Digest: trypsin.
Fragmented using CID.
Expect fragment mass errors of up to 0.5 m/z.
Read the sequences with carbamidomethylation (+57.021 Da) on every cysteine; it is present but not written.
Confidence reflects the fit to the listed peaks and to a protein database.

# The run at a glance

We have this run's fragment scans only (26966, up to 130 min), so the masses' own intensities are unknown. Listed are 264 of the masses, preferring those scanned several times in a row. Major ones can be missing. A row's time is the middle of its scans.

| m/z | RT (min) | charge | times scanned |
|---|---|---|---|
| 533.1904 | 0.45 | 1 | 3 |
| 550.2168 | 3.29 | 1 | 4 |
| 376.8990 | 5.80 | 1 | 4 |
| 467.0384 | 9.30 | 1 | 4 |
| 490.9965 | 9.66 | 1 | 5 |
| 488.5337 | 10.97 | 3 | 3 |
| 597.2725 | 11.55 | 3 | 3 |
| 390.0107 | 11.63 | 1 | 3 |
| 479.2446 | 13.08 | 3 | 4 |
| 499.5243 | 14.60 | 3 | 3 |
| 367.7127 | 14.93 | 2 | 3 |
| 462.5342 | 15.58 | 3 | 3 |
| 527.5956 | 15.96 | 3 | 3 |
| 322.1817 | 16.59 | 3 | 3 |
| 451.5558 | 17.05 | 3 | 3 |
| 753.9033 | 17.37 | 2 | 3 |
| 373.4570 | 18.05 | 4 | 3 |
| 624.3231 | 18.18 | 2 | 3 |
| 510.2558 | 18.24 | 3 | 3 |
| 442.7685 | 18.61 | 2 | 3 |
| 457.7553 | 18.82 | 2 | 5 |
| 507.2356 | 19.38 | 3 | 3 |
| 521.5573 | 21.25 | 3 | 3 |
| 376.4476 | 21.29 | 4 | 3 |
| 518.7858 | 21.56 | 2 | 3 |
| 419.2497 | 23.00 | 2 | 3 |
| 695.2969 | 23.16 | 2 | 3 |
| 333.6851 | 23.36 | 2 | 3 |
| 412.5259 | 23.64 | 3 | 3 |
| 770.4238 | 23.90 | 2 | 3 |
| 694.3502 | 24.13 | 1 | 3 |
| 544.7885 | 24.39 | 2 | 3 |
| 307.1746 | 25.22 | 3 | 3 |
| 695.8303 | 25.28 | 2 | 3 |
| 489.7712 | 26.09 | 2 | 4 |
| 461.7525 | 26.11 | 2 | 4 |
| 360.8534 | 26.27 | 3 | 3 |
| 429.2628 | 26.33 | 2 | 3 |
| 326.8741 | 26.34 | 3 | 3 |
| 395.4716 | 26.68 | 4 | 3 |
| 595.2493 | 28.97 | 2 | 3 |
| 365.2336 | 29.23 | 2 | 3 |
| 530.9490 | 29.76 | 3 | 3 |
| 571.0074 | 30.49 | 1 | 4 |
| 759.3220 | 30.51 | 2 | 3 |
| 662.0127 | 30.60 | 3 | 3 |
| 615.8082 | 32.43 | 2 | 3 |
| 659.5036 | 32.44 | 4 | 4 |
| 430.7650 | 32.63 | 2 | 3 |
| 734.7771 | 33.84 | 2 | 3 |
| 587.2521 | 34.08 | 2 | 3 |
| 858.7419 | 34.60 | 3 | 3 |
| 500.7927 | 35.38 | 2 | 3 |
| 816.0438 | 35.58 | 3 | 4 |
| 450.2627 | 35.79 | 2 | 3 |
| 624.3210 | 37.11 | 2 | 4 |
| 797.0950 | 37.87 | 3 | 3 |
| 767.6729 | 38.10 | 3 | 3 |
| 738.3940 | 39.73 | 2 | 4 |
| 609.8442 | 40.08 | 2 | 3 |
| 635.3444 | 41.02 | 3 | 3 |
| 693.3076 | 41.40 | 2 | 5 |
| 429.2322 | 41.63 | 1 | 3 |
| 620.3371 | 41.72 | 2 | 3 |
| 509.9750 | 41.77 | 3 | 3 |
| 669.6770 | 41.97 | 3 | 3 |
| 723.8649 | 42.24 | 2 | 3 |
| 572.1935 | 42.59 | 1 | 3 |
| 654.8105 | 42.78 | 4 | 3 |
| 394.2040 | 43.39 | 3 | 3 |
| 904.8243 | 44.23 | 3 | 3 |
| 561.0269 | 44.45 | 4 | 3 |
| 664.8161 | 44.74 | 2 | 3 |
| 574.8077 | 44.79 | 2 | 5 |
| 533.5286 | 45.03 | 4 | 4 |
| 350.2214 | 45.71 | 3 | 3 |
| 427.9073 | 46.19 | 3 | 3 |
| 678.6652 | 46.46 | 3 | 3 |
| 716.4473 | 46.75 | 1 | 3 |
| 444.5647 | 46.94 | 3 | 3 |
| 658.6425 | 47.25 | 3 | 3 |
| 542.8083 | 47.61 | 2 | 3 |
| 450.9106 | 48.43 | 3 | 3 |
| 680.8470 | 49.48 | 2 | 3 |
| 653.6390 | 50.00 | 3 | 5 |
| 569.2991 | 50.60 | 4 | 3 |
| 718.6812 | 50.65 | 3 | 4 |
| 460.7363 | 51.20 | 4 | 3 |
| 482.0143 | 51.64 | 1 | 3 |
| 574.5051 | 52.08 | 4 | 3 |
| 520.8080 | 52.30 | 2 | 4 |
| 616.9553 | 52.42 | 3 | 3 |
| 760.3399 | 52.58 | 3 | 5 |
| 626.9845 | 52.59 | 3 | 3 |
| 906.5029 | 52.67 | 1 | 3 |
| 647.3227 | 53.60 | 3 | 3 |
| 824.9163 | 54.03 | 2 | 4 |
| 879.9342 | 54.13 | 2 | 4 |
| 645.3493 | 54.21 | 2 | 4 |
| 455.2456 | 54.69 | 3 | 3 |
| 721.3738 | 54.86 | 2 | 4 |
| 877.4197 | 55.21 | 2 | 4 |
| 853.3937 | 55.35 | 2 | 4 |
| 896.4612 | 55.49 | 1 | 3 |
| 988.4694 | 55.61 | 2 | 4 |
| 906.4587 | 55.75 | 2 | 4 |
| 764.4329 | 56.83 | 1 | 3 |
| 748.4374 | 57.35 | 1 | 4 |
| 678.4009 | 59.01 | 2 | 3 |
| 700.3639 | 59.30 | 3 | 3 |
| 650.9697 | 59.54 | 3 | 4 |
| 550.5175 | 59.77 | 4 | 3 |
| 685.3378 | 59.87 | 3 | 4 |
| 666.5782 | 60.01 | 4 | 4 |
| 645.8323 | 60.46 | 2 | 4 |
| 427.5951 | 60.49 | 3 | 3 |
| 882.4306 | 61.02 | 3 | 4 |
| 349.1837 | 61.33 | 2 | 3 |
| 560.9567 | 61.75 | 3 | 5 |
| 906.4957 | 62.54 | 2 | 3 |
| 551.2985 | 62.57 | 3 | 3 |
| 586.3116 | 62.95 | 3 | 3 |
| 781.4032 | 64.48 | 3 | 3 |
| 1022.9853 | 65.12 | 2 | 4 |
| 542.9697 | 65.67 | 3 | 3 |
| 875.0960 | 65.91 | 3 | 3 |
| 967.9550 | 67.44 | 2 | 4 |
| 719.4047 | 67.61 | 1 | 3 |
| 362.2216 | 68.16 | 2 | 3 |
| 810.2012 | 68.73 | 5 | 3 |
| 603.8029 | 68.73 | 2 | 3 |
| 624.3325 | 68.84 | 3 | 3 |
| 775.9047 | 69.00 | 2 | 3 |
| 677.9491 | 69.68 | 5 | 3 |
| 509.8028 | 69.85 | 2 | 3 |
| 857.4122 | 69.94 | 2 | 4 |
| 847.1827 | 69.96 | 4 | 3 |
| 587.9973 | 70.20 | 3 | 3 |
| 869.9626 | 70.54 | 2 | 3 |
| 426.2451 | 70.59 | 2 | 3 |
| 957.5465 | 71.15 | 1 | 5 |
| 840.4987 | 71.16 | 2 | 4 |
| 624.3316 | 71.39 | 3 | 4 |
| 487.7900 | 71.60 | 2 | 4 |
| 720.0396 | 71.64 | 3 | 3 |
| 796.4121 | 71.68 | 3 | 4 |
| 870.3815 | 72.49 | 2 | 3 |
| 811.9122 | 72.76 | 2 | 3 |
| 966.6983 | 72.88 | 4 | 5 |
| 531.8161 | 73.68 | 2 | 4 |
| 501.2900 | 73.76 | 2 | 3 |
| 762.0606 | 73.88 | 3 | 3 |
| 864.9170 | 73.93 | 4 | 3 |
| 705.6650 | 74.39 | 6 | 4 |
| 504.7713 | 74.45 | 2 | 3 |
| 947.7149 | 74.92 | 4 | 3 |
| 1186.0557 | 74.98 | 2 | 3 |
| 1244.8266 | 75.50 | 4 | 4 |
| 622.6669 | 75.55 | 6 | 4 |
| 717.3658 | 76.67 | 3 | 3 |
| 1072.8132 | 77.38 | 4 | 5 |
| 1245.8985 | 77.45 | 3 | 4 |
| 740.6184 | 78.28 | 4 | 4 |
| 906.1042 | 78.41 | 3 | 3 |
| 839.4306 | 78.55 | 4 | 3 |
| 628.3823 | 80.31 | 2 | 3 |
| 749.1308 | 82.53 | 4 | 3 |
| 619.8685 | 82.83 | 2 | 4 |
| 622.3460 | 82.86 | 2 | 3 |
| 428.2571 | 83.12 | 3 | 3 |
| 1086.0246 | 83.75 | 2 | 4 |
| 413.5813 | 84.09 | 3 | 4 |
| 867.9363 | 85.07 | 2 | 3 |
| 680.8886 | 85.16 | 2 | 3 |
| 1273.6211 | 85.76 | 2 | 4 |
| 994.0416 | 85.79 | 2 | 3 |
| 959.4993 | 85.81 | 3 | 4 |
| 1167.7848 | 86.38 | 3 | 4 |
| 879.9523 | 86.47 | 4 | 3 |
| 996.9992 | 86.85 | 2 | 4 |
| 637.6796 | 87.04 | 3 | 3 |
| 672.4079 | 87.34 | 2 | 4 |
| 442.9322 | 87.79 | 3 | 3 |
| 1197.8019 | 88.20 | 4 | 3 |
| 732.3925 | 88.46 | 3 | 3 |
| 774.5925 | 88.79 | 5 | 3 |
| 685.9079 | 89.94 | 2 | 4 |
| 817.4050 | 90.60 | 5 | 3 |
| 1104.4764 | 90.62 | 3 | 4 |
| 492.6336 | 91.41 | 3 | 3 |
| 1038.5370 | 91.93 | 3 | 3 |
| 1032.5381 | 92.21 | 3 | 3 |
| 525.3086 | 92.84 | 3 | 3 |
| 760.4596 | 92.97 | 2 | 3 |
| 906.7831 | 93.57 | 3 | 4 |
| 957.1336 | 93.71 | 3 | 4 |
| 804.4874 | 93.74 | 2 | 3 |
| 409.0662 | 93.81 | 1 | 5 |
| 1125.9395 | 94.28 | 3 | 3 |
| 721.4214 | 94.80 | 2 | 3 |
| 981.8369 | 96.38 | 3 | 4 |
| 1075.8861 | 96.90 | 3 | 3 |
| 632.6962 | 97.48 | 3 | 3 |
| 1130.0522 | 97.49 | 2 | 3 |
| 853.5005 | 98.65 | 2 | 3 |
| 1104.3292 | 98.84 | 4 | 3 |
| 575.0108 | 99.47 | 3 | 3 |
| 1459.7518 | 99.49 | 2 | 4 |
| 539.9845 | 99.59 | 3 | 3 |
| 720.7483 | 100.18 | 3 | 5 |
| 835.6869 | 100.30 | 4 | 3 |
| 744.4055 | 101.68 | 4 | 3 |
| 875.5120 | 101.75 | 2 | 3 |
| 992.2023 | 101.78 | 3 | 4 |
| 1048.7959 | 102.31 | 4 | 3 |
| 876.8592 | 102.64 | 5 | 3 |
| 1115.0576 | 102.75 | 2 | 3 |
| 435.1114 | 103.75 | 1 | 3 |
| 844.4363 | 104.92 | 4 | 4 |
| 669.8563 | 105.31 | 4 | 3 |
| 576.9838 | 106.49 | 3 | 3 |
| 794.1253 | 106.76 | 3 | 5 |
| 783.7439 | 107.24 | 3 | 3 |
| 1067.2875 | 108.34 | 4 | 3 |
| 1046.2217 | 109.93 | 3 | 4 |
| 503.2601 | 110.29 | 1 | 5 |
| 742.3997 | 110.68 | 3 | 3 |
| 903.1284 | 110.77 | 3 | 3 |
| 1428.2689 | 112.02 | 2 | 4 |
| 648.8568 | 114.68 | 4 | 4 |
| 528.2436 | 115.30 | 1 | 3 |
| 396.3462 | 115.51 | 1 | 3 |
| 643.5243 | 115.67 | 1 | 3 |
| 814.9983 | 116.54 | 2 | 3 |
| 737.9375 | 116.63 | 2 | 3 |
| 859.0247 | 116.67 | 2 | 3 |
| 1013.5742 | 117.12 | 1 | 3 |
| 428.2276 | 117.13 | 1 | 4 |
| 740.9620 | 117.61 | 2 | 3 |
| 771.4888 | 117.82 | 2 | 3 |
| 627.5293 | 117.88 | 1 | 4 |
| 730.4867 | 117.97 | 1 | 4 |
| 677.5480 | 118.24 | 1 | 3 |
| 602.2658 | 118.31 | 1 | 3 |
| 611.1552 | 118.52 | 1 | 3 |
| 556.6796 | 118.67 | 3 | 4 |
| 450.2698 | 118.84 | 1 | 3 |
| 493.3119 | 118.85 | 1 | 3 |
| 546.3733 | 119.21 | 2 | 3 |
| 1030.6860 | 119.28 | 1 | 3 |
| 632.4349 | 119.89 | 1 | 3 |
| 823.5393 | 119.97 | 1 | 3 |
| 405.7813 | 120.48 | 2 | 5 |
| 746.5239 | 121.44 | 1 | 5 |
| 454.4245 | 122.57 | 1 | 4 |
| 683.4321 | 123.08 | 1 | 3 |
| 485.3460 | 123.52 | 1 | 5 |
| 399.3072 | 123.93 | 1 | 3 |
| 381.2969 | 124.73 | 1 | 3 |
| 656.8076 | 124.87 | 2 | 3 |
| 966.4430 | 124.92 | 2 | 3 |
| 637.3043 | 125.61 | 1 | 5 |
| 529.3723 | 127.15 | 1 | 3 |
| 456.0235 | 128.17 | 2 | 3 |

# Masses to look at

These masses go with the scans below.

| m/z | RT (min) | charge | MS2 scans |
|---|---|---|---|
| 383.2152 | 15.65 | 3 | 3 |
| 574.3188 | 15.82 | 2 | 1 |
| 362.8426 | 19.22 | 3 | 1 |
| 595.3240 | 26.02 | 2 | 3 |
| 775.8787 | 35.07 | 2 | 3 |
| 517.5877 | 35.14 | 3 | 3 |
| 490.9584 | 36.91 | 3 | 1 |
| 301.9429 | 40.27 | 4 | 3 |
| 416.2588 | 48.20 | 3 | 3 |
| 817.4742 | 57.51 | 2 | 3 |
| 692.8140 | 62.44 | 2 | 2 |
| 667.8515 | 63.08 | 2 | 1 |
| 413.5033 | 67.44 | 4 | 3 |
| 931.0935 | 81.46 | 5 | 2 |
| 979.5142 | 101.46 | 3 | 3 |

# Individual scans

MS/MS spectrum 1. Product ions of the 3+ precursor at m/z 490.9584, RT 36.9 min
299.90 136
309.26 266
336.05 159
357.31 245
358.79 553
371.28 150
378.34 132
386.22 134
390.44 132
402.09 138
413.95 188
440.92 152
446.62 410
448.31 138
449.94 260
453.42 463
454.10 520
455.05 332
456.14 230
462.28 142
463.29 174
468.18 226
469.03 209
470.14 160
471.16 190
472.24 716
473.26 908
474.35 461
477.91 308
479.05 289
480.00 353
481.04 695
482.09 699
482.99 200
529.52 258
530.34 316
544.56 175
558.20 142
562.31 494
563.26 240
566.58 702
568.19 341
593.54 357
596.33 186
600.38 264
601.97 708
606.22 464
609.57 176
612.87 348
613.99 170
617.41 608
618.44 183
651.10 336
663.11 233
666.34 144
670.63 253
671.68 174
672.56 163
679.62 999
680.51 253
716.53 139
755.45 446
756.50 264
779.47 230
Fragment assignments:
358.79  y6²⁺
378.34  b7²⁺
453.42  y12³⁺
480.00  y8²⁺
529.52  y9²⁺
530.34  y4
593.54  y10²⁺
617.41  y5
618.44  y5 isotope
651.10  y11²⁺
663.11  b12²⁺
679.62  y12²⁺
716.53  y6
755.45  b7
756.50  b7 isotope
Plausible peptides:
1) LGDKVLEVSNLRK, secure, 99%

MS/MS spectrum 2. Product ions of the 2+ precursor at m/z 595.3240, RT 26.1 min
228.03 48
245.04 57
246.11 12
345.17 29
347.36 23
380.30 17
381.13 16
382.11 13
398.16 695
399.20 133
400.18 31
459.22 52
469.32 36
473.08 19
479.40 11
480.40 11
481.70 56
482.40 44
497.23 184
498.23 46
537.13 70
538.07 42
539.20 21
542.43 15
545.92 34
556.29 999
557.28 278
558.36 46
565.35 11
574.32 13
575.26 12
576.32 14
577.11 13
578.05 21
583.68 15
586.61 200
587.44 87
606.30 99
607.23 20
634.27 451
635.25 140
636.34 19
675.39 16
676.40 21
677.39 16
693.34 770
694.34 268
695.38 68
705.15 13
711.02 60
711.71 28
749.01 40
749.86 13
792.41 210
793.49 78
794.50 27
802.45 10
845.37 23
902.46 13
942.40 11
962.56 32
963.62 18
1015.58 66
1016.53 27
Fragment assignments:
228.03  b2
345.17  y3
347.36  y6²⁺
398.16  b3
399.20  b3 isotope
459.22  y4
469.32  a4
481.70  y8²⁺
497.23  b4
498.23  b4 isotope
545.92  y9²⁺
556.29  y5
557.28  y5 isotope
586.61  precursor-H2O²⁺
606.30  a5
634.27  b5
635.25  b5 isotope
676.40  y6-NH3
693.34  y6
694.34  y6 isotope
792.41  y7
793.49  y7 isotope
845.37  b7
902.46  b8
962.56  y8
963.62  y8 isotope
1015.58  b9
1016.53  b9 isotope
Plausible peptides:
1) [Acetyl]-GQK[Acetyl]VHPNGIR, secure, 99%

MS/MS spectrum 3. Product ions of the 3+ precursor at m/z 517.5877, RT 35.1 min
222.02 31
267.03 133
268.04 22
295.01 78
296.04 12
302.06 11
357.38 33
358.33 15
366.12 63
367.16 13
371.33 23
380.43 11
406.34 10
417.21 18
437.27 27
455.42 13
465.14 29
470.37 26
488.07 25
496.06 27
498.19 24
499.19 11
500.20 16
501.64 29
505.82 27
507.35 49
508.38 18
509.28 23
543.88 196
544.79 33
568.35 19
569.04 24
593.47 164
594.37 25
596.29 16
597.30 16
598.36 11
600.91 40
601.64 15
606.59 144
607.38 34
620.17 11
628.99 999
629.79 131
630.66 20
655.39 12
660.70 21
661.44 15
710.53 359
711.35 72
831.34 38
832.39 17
Fragment assignments:
267.03  a2
295.01  b2
366.12  b3
367.16  b3 isotope
465.14  b4
470.37  y8²⁺
543.88  y9²⁺
593.47  y10²⁺
628.99  y11²⁺
710.53  y12²⁺
Plausible peptides:
1) MYAVFQSGGK[Acetyl]QHR, secure, 99%

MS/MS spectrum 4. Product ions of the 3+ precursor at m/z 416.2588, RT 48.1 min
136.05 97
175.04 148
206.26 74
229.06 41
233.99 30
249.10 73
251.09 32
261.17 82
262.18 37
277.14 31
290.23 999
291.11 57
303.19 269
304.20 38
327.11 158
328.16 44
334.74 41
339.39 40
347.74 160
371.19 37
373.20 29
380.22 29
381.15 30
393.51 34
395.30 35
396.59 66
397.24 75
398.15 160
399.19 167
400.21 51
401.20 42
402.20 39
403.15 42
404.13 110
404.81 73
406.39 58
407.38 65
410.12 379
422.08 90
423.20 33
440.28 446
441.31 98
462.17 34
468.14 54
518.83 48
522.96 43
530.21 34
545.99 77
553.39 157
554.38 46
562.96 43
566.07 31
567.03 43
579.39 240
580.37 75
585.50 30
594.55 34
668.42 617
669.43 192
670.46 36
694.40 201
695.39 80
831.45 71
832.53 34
Fragment assignments:
136.05  imm Y
175.04  y1
290.23  y4²⁺
303.19  y2
327.11  b2
334.74  b5²⁺
347.74  y5²⁺
399.19  y3-NH3
400.21  y3-NH3 isotope
404.13  y6²⁺
410.12  precursor-H2O³⁺
440.28  b3
441.31  b3 isotope
545.99  y8²⁺
553.39  b4
554.38  b4 isotope
579.39  y4
580.37  y4 isotope
668.42  b5
669.43  b5 isotope
694.40  y5
695.39  y5 isotope
831.45  b6
832.53  b6 isotope
Plausible peptides:
1) RK[Acetyl]LLDYLKR, probable, 95%

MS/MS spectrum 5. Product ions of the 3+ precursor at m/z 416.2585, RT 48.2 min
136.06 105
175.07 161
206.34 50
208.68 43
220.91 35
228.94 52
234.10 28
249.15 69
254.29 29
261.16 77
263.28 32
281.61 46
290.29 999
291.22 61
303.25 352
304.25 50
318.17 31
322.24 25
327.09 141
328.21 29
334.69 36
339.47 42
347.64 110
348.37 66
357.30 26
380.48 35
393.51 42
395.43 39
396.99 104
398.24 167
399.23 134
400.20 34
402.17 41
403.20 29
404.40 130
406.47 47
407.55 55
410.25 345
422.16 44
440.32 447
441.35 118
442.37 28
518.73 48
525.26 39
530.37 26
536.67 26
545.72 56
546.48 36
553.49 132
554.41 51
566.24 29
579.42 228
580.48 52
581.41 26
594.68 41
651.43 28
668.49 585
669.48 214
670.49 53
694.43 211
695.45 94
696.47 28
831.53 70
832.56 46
The same precursor as scan 4 and at about the same time. Recurring here: scan 4's b6, y1, y2, y4, y4²⁺, y5, y5²⁺ and y6²⁺.
Fragment assignments:
136.06  imm Y
175.07  y1
290.29  y4²⁺
303.25  y2
347.64  y5²⁺
398.24  y3-H2O
404.40  y6²⁺
410.25  precursor-H2O³⁺
440.32  b3
441.35  b3 isotope
553.49  b4
554.41  b4 isotope
579.42  y4
580.48  y4 isotope
668.49  b5
669.48  b5 isotope
694.43  y5
695.45  y5 isotope
831.53  b6
832.56  b6 isotope
Plausible peptides:
1) RK[Acetyl]LLDYLKR, probable, 95%

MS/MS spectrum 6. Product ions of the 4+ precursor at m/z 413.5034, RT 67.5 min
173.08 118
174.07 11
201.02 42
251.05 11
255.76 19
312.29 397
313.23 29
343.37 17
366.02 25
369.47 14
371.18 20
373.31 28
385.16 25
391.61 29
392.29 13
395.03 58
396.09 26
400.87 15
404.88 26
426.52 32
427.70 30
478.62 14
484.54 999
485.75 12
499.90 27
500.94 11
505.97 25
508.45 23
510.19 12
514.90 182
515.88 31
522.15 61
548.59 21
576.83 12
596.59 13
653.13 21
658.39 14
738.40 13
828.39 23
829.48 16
Fragment assignments:
173.08  a2
201.02  b2
312.29  y5²⁺
366.02  y9³⁺
371.18  b3
373.31  y3
426.52  y7²⁺
484.54  y12³⁺
499.90  y8²⁺
514.90  b9²⁺
522.15  y13³⁺
548.59  y9²⁺
Plausible peptides:
1) SLK[Acetyl]KGPFIDLHLLK, favoured, 75%
2) SLKK[Acetyl]GPFIDLHLLK, outside chance, 15%
Same sequence; the site is what is uncertain.

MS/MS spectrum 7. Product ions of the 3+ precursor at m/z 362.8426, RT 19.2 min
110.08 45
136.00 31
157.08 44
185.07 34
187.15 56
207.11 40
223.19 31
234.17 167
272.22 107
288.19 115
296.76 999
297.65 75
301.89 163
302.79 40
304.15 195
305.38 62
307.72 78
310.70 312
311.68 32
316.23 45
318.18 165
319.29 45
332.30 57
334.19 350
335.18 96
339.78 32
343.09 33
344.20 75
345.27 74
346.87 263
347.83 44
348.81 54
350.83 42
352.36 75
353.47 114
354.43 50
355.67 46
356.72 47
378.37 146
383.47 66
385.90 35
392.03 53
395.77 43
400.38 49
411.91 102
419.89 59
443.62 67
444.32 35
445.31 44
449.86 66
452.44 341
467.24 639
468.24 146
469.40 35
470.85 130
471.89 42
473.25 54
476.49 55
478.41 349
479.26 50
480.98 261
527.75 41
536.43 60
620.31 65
Fragment assignments:
136.00  imm Y
234.17  y3²⁺
288.19  b2
301.89  b5-H2O²⁺
304.15  y2
310.70  b5²⁺
467.24  y3
468.24  y3 isotope
473.25  b4
478.41  y7²⁺
620.31  b5
Plausible peptides:
1) MRQGFYER, secure, 98%

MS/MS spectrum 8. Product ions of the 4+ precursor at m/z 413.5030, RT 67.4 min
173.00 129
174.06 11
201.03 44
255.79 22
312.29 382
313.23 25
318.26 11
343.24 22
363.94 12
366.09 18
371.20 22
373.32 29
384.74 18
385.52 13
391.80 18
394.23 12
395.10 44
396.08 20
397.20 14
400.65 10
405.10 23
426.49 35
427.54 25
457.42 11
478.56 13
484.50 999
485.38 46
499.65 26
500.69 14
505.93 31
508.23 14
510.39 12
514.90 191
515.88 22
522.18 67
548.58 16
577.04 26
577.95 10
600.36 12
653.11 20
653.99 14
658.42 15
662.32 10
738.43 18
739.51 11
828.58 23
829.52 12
Fragment assignments:
173.00  a2
201.03  b2
255.79  y4²⁺
312.29  y5²⁺
343.24  a3
371.20  b3
373.32  y3
426.49  y7²⁺
484.50  y12³⁺
505.93  b9-H2O²⁺
514.90  b9²⁺
522.18  y13³⁺
577.04  y10²⁺
Plausible peptides:
1) SLK[Acetyl]KGPFIDLHLLK, favoured, 75%
2) SLKK[Acetyl]GPFIDLHLLK, outside chance, 20%
3) [Acetyl]-SLKKGPFIDLHLLK, outside chance, 5%
Same sequence; the site is what is uncertain.

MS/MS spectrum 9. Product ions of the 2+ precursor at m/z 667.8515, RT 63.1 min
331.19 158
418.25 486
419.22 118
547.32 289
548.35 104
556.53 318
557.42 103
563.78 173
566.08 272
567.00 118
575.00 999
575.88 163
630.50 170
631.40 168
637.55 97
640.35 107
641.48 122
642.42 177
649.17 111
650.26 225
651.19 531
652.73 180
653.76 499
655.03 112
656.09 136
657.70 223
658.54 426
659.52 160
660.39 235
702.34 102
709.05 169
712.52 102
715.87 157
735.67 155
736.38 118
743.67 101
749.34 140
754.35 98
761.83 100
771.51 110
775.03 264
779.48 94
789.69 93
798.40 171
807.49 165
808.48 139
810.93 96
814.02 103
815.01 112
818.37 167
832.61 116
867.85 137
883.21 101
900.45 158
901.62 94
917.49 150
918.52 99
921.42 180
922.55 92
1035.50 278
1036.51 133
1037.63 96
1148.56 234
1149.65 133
Fragment assignments:
331.19  y3
418.25  y4
419.22  y4 isotope
547.32  y5
548.35  y5 isotope
575.00  y10²⁺
658.54  precursor-H2O²⁺
660.39  y6
807.49  y7
900.45  b8-NH3
901.62  b8-NH3 isotope
917.49  b8
918.52  b8 isotope
921.42  y8
922.55  y8 isotope
1035.50  y9
1036.51  y9 isotope
1148.56  y10
1149.65  y10 isotope
Plausible peptides:
1) SVLNNFIESPSK, secure, 99%

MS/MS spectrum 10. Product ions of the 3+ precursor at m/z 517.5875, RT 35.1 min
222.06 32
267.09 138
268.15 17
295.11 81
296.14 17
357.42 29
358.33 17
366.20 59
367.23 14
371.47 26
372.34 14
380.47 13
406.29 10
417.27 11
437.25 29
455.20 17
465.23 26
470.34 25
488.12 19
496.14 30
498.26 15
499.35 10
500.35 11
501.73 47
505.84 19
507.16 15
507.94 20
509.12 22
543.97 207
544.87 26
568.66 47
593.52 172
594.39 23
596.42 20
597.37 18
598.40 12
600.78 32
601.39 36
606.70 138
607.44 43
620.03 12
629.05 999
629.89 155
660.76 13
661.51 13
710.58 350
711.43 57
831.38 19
Same precursor as scan 3 and at about the same time. Recurring here: that scan's b2, b3, b4, y8²⁺, y9²⁺, y10²⁺, y11²⁺ and y12²⁺.
Fragment assignments:
267.09  a2
295.11  b2
366.20  b3
367.23  b3 isotope
437.25  a4
465.23  b4
470.34  y8²⁺
543.97  y9²⁺
593.52  y10²⁺
629.05  y11²⁺
710.58  y12²⁺
Plausible peptides:
1) MYAVFQSGGK[Acetyl]QHR, secure, 99%

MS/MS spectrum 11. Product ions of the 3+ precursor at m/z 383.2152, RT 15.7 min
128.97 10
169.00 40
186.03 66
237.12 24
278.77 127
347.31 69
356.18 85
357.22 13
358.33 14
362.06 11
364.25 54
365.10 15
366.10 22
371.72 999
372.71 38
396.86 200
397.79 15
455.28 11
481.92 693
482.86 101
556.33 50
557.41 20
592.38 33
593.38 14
Compared with scan 2, this peptide measures about 42.01 Da lighter. The peaks in common include that scan's y5, y6²⁺ and y8²⁺. Moved by the same mass: scan 2's b2 to 186.03, b3 to 356.18, b4 to 455.28, b5 to 592.38.
Fragment assignments:
169.00  b2-NH3
186.03  b2
278.77  y5²⁺
347.31  y6²⁺
356.18  b3
357.22  b3 isotope
364.25  y9³⁺
396.86  y7²⁺
455.28  b4
481.92  y8²⁺
556.33  y5
557.41  y5 isotope
592.38  b5
593.38  b5 isotope
Plausible peptides:
1) GQK[Acetyl]VHPNGIR, probable, 90%

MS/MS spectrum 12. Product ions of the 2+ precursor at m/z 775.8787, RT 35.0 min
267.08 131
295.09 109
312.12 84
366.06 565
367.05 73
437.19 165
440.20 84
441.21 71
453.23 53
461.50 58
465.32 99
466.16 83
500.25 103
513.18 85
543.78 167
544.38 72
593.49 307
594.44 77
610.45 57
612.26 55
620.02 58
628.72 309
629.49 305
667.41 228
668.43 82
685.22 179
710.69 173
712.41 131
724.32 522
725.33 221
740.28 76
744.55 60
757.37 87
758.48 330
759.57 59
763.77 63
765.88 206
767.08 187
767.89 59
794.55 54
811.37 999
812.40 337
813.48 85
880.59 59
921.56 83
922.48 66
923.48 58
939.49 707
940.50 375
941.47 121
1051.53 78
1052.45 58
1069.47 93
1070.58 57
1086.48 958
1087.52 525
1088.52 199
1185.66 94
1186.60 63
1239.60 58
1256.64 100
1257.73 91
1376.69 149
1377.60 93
The same neutral mass as scan 3, at another charge and at about the same time. Shared peaks include scan 3's b2, b3, b4, y9²⁺, y10²⁺, y11²⁺ and y12²⁺.
Fragment assignments:
267.08  a2
295.09  b2
312.12  y2
366.06  b3
367.05  b3 isotope
437.19  a4
440.20  y3
465.32  b4
543.78  y9²⁺
593.49  y10²⁺
610.45  y4
612.26  b5
628.72  y11²⁺
667.41  y5
668.43  y5 isotope
710.69  y12²⁺
712.41  a6
724.32  y6
725.33  y6 isotope
740.28  b6
794.55  y7-NH3
811.37  y7
812.40  y7 isotope
939.49  y8
940.50  y8 isotope
1069.47  y9-NH3
1070.58  y9-NH3 isotope
1086.48  y9
1087.52  y9 isotope
1185.66  y10
1186.60  y10 isotope
1256.64  y11
1257.73  y11 isotope
1376.69  b12
1377.60  b12 isotope
Plausible peptides:
1) MYAVFQSGGK[Acetyl]QHR, secure, 99%

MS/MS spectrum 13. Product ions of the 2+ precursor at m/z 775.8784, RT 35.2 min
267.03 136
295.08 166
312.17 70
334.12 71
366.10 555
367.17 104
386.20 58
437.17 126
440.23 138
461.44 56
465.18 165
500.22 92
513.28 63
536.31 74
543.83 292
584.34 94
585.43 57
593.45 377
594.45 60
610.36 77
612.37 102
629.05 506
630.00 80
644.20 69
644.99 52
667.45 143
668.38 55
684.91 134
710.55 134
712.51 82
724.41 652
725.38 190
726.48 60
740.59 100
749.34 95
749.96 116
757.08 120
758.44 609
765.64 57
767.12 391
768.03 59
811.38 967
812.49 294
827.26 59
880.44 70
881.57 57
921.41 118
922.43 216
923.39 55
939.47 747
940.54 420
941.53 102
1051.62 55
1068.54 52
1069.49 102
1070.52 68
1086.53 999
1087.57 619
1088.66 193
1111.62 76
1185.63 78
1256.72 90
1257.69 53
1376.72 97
The same precursor as scan 12 and at about the same time. Shared peaks include scan 12's y8, y9, y9²⁺, y10, y10²⁺, y11, y11²⁺ and y12²⁺.
Fragment assignments:
267.03  a2
295.08  b2
312.17  y2
366.10  b3
367.17  b3 isotope
437.17  a4
440.23  y3
465.18  b4
543.83  y9²⁺
584.34  a5 or y10-H2O²⁺
593.45  y10²⁺
610.36  y4
612.37  b5
629.05  y11²⁺
667.45  y5
668.38  y5 isotope
710.55  y12²⁺
724.41  y6
725.38  y6 isotope
767.12  precursor-H2O²⁺
811.38  y7
812.49  y7 isotope
827.26  b7
921.41  y8-H2O
922.43  y8-NH3
939.47  y8
940.54  y8 isotope
1068.54  y9-H2O
1069.49  y9-NH3
1070.52  y9-NH3 isotope
1086.53  y9
1087.57  y9 isotope
1111.62  b10
1185.63  y10
1256.72  y11
1257.69  y11 isotope
1376.72  b12
Plausible peptides:
1) MYAVFQSGGK[Acetyl]QHR, secure, 99%

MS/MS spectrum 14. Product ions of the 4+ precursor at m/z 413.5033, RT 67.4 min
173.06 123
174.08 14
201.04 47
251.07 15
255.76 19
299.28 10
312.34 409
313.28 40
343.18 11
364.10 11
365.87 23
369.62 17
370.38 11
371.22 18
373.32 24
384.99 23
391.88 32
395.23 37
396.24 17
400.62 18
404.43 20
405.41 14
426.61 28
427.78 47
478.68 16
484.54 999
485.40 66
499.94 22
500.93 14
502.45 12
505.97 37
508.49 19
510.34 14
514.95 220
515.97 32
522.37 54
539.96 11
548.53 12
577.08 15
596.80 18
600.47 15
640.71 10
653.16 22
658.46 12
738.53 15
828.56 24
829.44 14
Fragment assignments:
173.06  a2
201.04  b2
312.34  y5²⁺
373.32  y3
384.99  y10³⁺
391.88  b7-H2O²⁺
427.78  y11³⁺
484.54  y12³⁺
499.94  y8²⁺
514.95  b9²⁺
653.16  b6
Plausible peptides:
1) SLK[Acetyl]KGPFIDLHLLK, probable, 85%
2) SLKK[Acetyl]GPFIDLHLLK, outside chance, 10%
3) [Acetyl]-SLKKGPFIDLHLLK, outside chance, 5%
Same sequence; the site is what is uncertain.

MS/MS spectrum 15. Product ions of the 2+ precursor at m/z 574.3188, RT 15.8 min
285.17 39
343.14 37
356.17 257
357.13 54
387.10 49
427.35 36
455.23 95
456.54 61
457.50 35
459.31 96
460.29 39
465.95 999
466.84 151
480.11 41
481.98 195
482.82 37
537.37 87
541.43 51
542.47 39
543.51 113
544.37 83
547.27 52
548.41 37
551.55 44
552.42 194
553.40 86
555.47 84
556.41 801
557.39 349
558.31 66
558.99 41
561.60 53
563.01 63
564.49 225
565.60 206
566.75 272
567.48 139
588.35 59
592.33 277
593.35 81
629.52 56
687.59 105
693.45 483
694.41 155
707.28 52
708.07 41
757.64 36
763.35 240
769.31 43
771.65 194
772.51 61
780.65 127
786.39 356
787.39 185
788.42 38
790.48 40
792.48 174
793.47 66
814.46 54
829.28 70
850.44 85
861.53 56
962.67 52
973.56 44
The same neutral mass as scan 11, in a different charge state and at about the same time. Shared peaks include that scan's b3, b4, b5, y5 and y8²⁺.
Fragment assignments:
356.17  b3
357.13  b3 isotope
427.35  a4
455.23  b4
459.31  y4
460.29  y4 isotope
481.98  y8²⁺
556.41  y5
557.39  y5 isotope
592.33  b5
593.35  b5 isotope
693.45  y6
694.41  y6 isotope
786.39  b7-NH3
787.39  b7-NH3 isotope
792.48  y7
793.47  y7 isotope
962.67  y8
973.56  b9
Plausible peptides:
1) GQK[Acetyl]VHPNGIR, secure, 99%

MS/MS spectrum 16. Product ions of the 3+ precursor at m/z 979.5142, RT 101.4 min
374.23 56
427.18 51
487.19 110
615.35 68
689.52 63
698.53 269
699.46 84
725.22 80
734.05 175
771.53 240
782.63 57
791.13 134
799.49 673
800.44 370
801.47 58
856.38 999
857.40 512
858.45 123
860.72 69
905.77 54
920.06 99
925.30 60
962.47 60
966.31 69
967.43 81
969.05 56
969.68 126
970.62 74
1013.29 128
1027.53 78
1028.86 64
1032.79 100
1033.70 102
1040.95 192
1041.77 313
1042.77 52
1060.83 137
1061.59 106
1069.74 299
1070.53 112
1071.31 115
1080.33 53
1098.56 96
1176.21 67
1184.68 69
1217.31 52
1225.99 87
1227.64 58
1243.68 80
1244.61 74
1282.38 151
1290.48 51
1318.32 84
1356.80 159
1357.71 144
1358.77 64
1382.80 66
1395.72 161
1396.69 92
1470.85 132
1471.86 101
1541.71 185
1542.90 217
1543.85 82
Fragment assignments:
374.23  y3
487.19  y4
615.35  y5
698.53  y13²⁺
734.05  y14²⁺
771.53  b13²⁺
791.13  y15²⁺
799.49  y7
800.44  y7 isotope
856.38  y8
857.40  y8 isotope
860.72  y23³⁺
920.06  b16²⁺
969.68  y9
970.62  y9 isotope
1027.53  b8
1033.70  y19²⁺
1040.95  b18²⁺
1060.83  b19-H2O²⁺
1069.74  b19²⁺
1098.56  y10
1176.21  y21²⁺
1225.99  b22²⁺
1227.64  y11
1243.68  b10
1244.61  b10 isotope
1282.38  b23²⁺
1290.48  y23²⁺
1356.80  b11
1357.71  b11 isotope
1395.72  y13
1396.69  y13 isotope
1470.85  b12
1471.86  b12 isotope
1541.71  b13
1542.90  b13 isotope
Plausible peptides:
1) LMIIDWVRDTINAPAEELGPSQLAQR, secure, 99%

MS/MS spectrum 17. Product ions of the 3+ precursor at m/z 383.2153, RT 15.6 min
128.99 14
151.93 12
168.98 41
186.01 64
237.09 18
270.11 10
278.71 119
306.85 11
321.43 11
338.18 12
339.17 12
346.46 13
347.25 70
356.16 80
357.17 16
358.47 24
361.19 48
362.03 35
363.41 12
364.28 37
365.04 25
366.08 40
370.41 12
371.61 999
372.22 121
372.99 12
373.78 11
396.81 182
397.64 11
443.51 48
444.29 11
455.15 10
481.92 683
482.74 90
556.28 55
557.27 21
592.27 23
The same precursor as scan 11 and at about the same time. Shared peaks include that scan's b3, b5, y5, y5²⁺, y6²⁺, y7²⁺, y8²⁺ and y9³⁺.
Fragment assignments:
168.98  b2-NH3
186.01  b2
278.71  y5²⁺
347.25  y6²⁺
356.16  b3
357.17  b3 isotope
364.28  y9³⁺
396.81  y7²⁺
481.92  y8²⁺
556.28  y5
557.27  y5 isotope
592.27  b5
Plausible peptides:
1) GQK[Acetyl]VHPNGIR, probable, 90%

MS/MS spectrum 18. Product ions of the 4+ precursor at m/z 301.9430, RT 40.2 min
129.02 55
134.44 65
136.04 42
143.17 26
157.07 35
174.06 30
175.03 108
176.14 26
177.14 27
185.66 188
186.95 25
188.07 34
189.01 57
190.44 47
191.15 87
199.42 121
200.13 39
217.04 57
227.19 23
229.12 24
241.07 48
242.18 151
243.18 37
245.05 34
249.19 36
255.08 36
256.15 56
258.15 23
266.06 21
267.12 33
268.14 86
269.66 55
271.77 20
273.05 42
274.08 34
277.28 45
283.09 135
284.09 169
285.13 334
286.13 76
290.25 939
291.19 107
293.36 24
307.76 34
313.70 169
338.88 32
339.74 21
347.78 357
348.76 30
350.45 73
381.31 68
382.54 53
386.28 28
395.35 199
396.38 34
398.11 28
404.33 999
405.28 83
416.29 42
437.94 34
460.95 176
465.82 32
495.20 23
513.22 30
Relative to scan 5, the neutral mass is about 42.01 Da lighter. The peaks in common include scan 5's y1, y4²⁺, y5²⁺ and y6²⁺.
Fragment assignments:
136.04  imm Y
175.03  y1
268.14  b2-NH3
285.13  b2
290.25  y4²⁺
313.70  b5²⁺
347.78  y5²⁺
395.35  b6²⁺ or y6-H2O²⁺
404.33  y6²⁺
416.29  y3
460.95  y7²⁺
Plausible peptides:
1) RKLLDYLKR, secure, 99%

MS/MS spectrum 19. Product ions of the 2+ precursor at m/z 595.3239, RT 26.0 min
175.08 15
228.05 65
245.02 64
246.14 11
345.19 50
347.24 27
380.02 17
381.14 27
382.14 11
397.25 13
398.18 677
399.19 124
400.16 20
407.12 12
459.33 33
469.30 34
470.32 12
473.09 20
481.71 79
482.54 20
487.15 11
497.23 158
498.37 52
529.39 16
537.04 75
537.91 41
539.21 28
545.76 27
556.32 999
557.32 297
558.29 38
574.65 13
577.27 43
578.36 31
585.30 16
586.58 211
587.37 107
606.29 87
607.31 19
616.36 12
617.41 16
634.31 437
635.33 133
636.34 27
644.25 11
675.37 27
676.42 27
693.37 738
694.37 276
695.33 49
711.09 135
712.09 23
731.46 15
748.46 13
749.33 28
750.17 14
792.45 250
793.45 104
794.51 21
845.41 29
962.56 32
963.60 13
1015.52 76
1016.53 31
The same precursor as scan 2 and at about the same time. Shared peaks include that scan's y4, y5, y6, y6²⁺, y7, y8, y8²⁺ and y9²⁺.
Fragment assignments:
175.08  y1
228.05  b2
345.19  y3
347.24  y6²⁺
381.14  b3-NH3
398.18  b3
399.19  b3 isotope
459.33  y4
469.30  a4
481.71  y8²⁺
497.23  b4
498.37  b4 isotope
539.21  y5-NH3
545.76  y9²⁺
556.32  y5
557.32  y5 isotope
586.58  precursor-H2O²⁺
606.29  a5
634.31  b5
635.33  b5 isotope
675.37  y6-H2O
676.42  y6-NH3
693.37  y6
694.37  y6 isotope
792.45  y7
793.45  y7 isotope
845.41  b7
962.56  y8
963.60  y8 isotope
1015.52  b9
1016.53  b9 isotope
Plausible peptides:
1) [Acetyl]-GQK[Acetyl]VHPNGIR, secure, 99%

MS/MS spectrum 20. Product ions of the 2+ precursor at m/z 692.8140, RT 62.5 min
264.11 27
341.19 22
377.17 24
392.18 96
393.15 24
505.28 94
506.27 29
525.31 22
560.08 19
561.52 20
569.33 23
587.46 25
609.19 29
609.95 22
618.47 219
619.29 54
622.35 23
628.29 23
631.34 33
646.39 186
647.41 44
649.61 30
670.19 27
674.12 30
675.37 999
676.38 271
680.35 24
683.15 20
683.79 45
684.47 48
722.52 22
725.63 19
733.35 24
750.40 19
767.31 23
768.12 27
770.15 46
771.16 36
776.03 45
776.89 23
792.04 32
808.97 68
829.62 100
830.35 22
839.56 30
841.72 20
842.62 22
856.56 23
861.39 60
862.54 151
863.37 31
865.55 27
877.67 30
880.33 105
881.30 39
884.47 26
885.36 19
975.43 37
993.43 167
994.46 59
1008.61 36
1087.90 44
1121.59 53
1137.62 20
Fragment assignments:
264.11  y2
377.17  b3
392.18  y3
393.15  y3 isotope
505.28  y4
569.33  y10²⁺
618.47  y5 or b11²⁺
683.79  precursor-H2O²⁺
767.31  b7
861.39  y8
880.33  b8
881.30  b8 isotope
975.43  b9-H2O
993.43  b9
994.46  b9 isotope
1008.61  y9
1121.59  b10
Plausible peptides:
1) CSEFGDAIIKNM, secure, 99%

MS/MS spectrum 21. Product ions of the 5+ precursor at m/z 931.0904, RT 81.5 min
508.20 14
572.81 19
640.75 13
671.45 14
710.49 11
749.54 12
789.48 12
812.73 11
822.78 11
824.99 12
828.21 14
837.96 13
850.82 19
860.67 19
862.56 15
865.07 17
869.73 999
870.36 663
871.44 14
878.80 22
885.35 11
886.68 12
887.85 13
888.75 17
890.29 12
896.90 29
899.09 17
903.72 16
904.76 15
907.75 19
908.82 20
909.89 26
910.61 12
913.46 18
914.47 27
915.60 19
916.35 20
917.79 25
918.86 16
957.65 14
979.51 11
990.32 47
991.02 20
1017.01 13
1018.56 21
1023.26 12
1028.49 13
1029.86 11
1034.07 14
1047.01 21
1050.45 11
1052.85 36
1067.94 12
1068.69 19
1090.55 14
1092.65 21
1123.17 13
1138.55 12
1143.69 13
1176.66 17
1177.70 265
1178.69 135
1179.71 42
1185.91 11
Fragment assignments: nothing assigned
Plausible peptides: unknown

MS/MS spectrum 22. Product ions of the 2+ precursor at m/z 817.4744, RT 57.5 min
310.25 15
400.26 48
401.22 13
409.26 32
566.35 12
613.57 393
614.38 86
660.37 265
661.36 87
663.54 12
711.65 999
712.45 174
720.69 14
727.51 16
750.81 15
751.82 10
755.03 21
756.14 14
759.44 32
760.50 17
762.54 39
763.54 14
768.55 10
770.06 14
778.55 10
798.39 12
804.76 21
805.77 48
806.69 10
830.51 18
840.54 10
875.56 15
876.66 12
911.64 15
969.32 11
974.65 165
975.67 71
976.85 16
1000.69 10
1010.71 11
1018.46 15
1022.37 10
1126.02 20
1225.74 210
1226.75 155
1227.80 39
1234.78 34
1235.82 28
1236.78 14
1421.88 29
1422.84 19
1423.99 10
Fragment assignments:
400.26  y3
401.22  y3 isotope
409.26  b4
613.57  y10²⁺
660.37  y5
661.36  y5 isotope
711.65  y12²⁺
759.44  y6
760.50  y6 isotope
875.56  b8
974.65  b9
975.67  b9 isotope
1225.74  y10
1226.75  y10 isotope
1234.78  b11
1235.82  b11 isotope
1421.88  y12
1422.84  y12 isotope
Plausible peptides:
1) VLPVPQK[Acetyl]AVPYPQR, secure, 99%

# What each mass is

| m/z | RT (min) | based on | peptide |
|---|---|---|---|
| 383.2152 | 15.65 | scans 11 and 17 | GQK[Acetyl]VHPNGIR |
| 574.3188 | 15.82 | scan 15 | GQK[Acetyl]VHPNGIR |
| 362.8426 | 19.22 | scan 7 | MRQGFYER |
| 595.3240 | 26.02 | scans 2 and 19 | [Acetyl]-GQK[Acetyl]VHPNGIR |
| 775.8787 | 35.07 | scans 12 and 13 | MYAVFQSGGK[Acetyl]QHR |
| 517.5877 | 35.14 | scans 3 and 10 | MYAVFQSGGK[Acetyl]QHR |
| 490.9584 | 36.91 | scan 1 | LGDKVLEVSNLRK |
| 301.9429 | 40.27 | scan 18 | RKLLDYLKR |
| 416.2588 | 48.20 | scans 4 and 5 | RK[Acetyl]LLDYLKR |
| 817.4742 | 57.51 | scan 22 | VLPVPQK[Acetyl]AVPYPQR |
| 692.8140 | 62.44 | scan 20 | CSEFGDAIIKNM |
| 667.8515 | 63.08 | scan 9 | SVLNNFIESPSK |
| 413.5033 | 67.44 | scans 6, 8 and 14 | SLK[Acetyl]KGPFIDLHLLK (site uncertain) |
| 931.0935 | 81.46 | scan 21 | unassigned |
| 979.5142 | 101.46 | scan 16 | LMIIDWVRDTINAPAEELGPSQLAQR |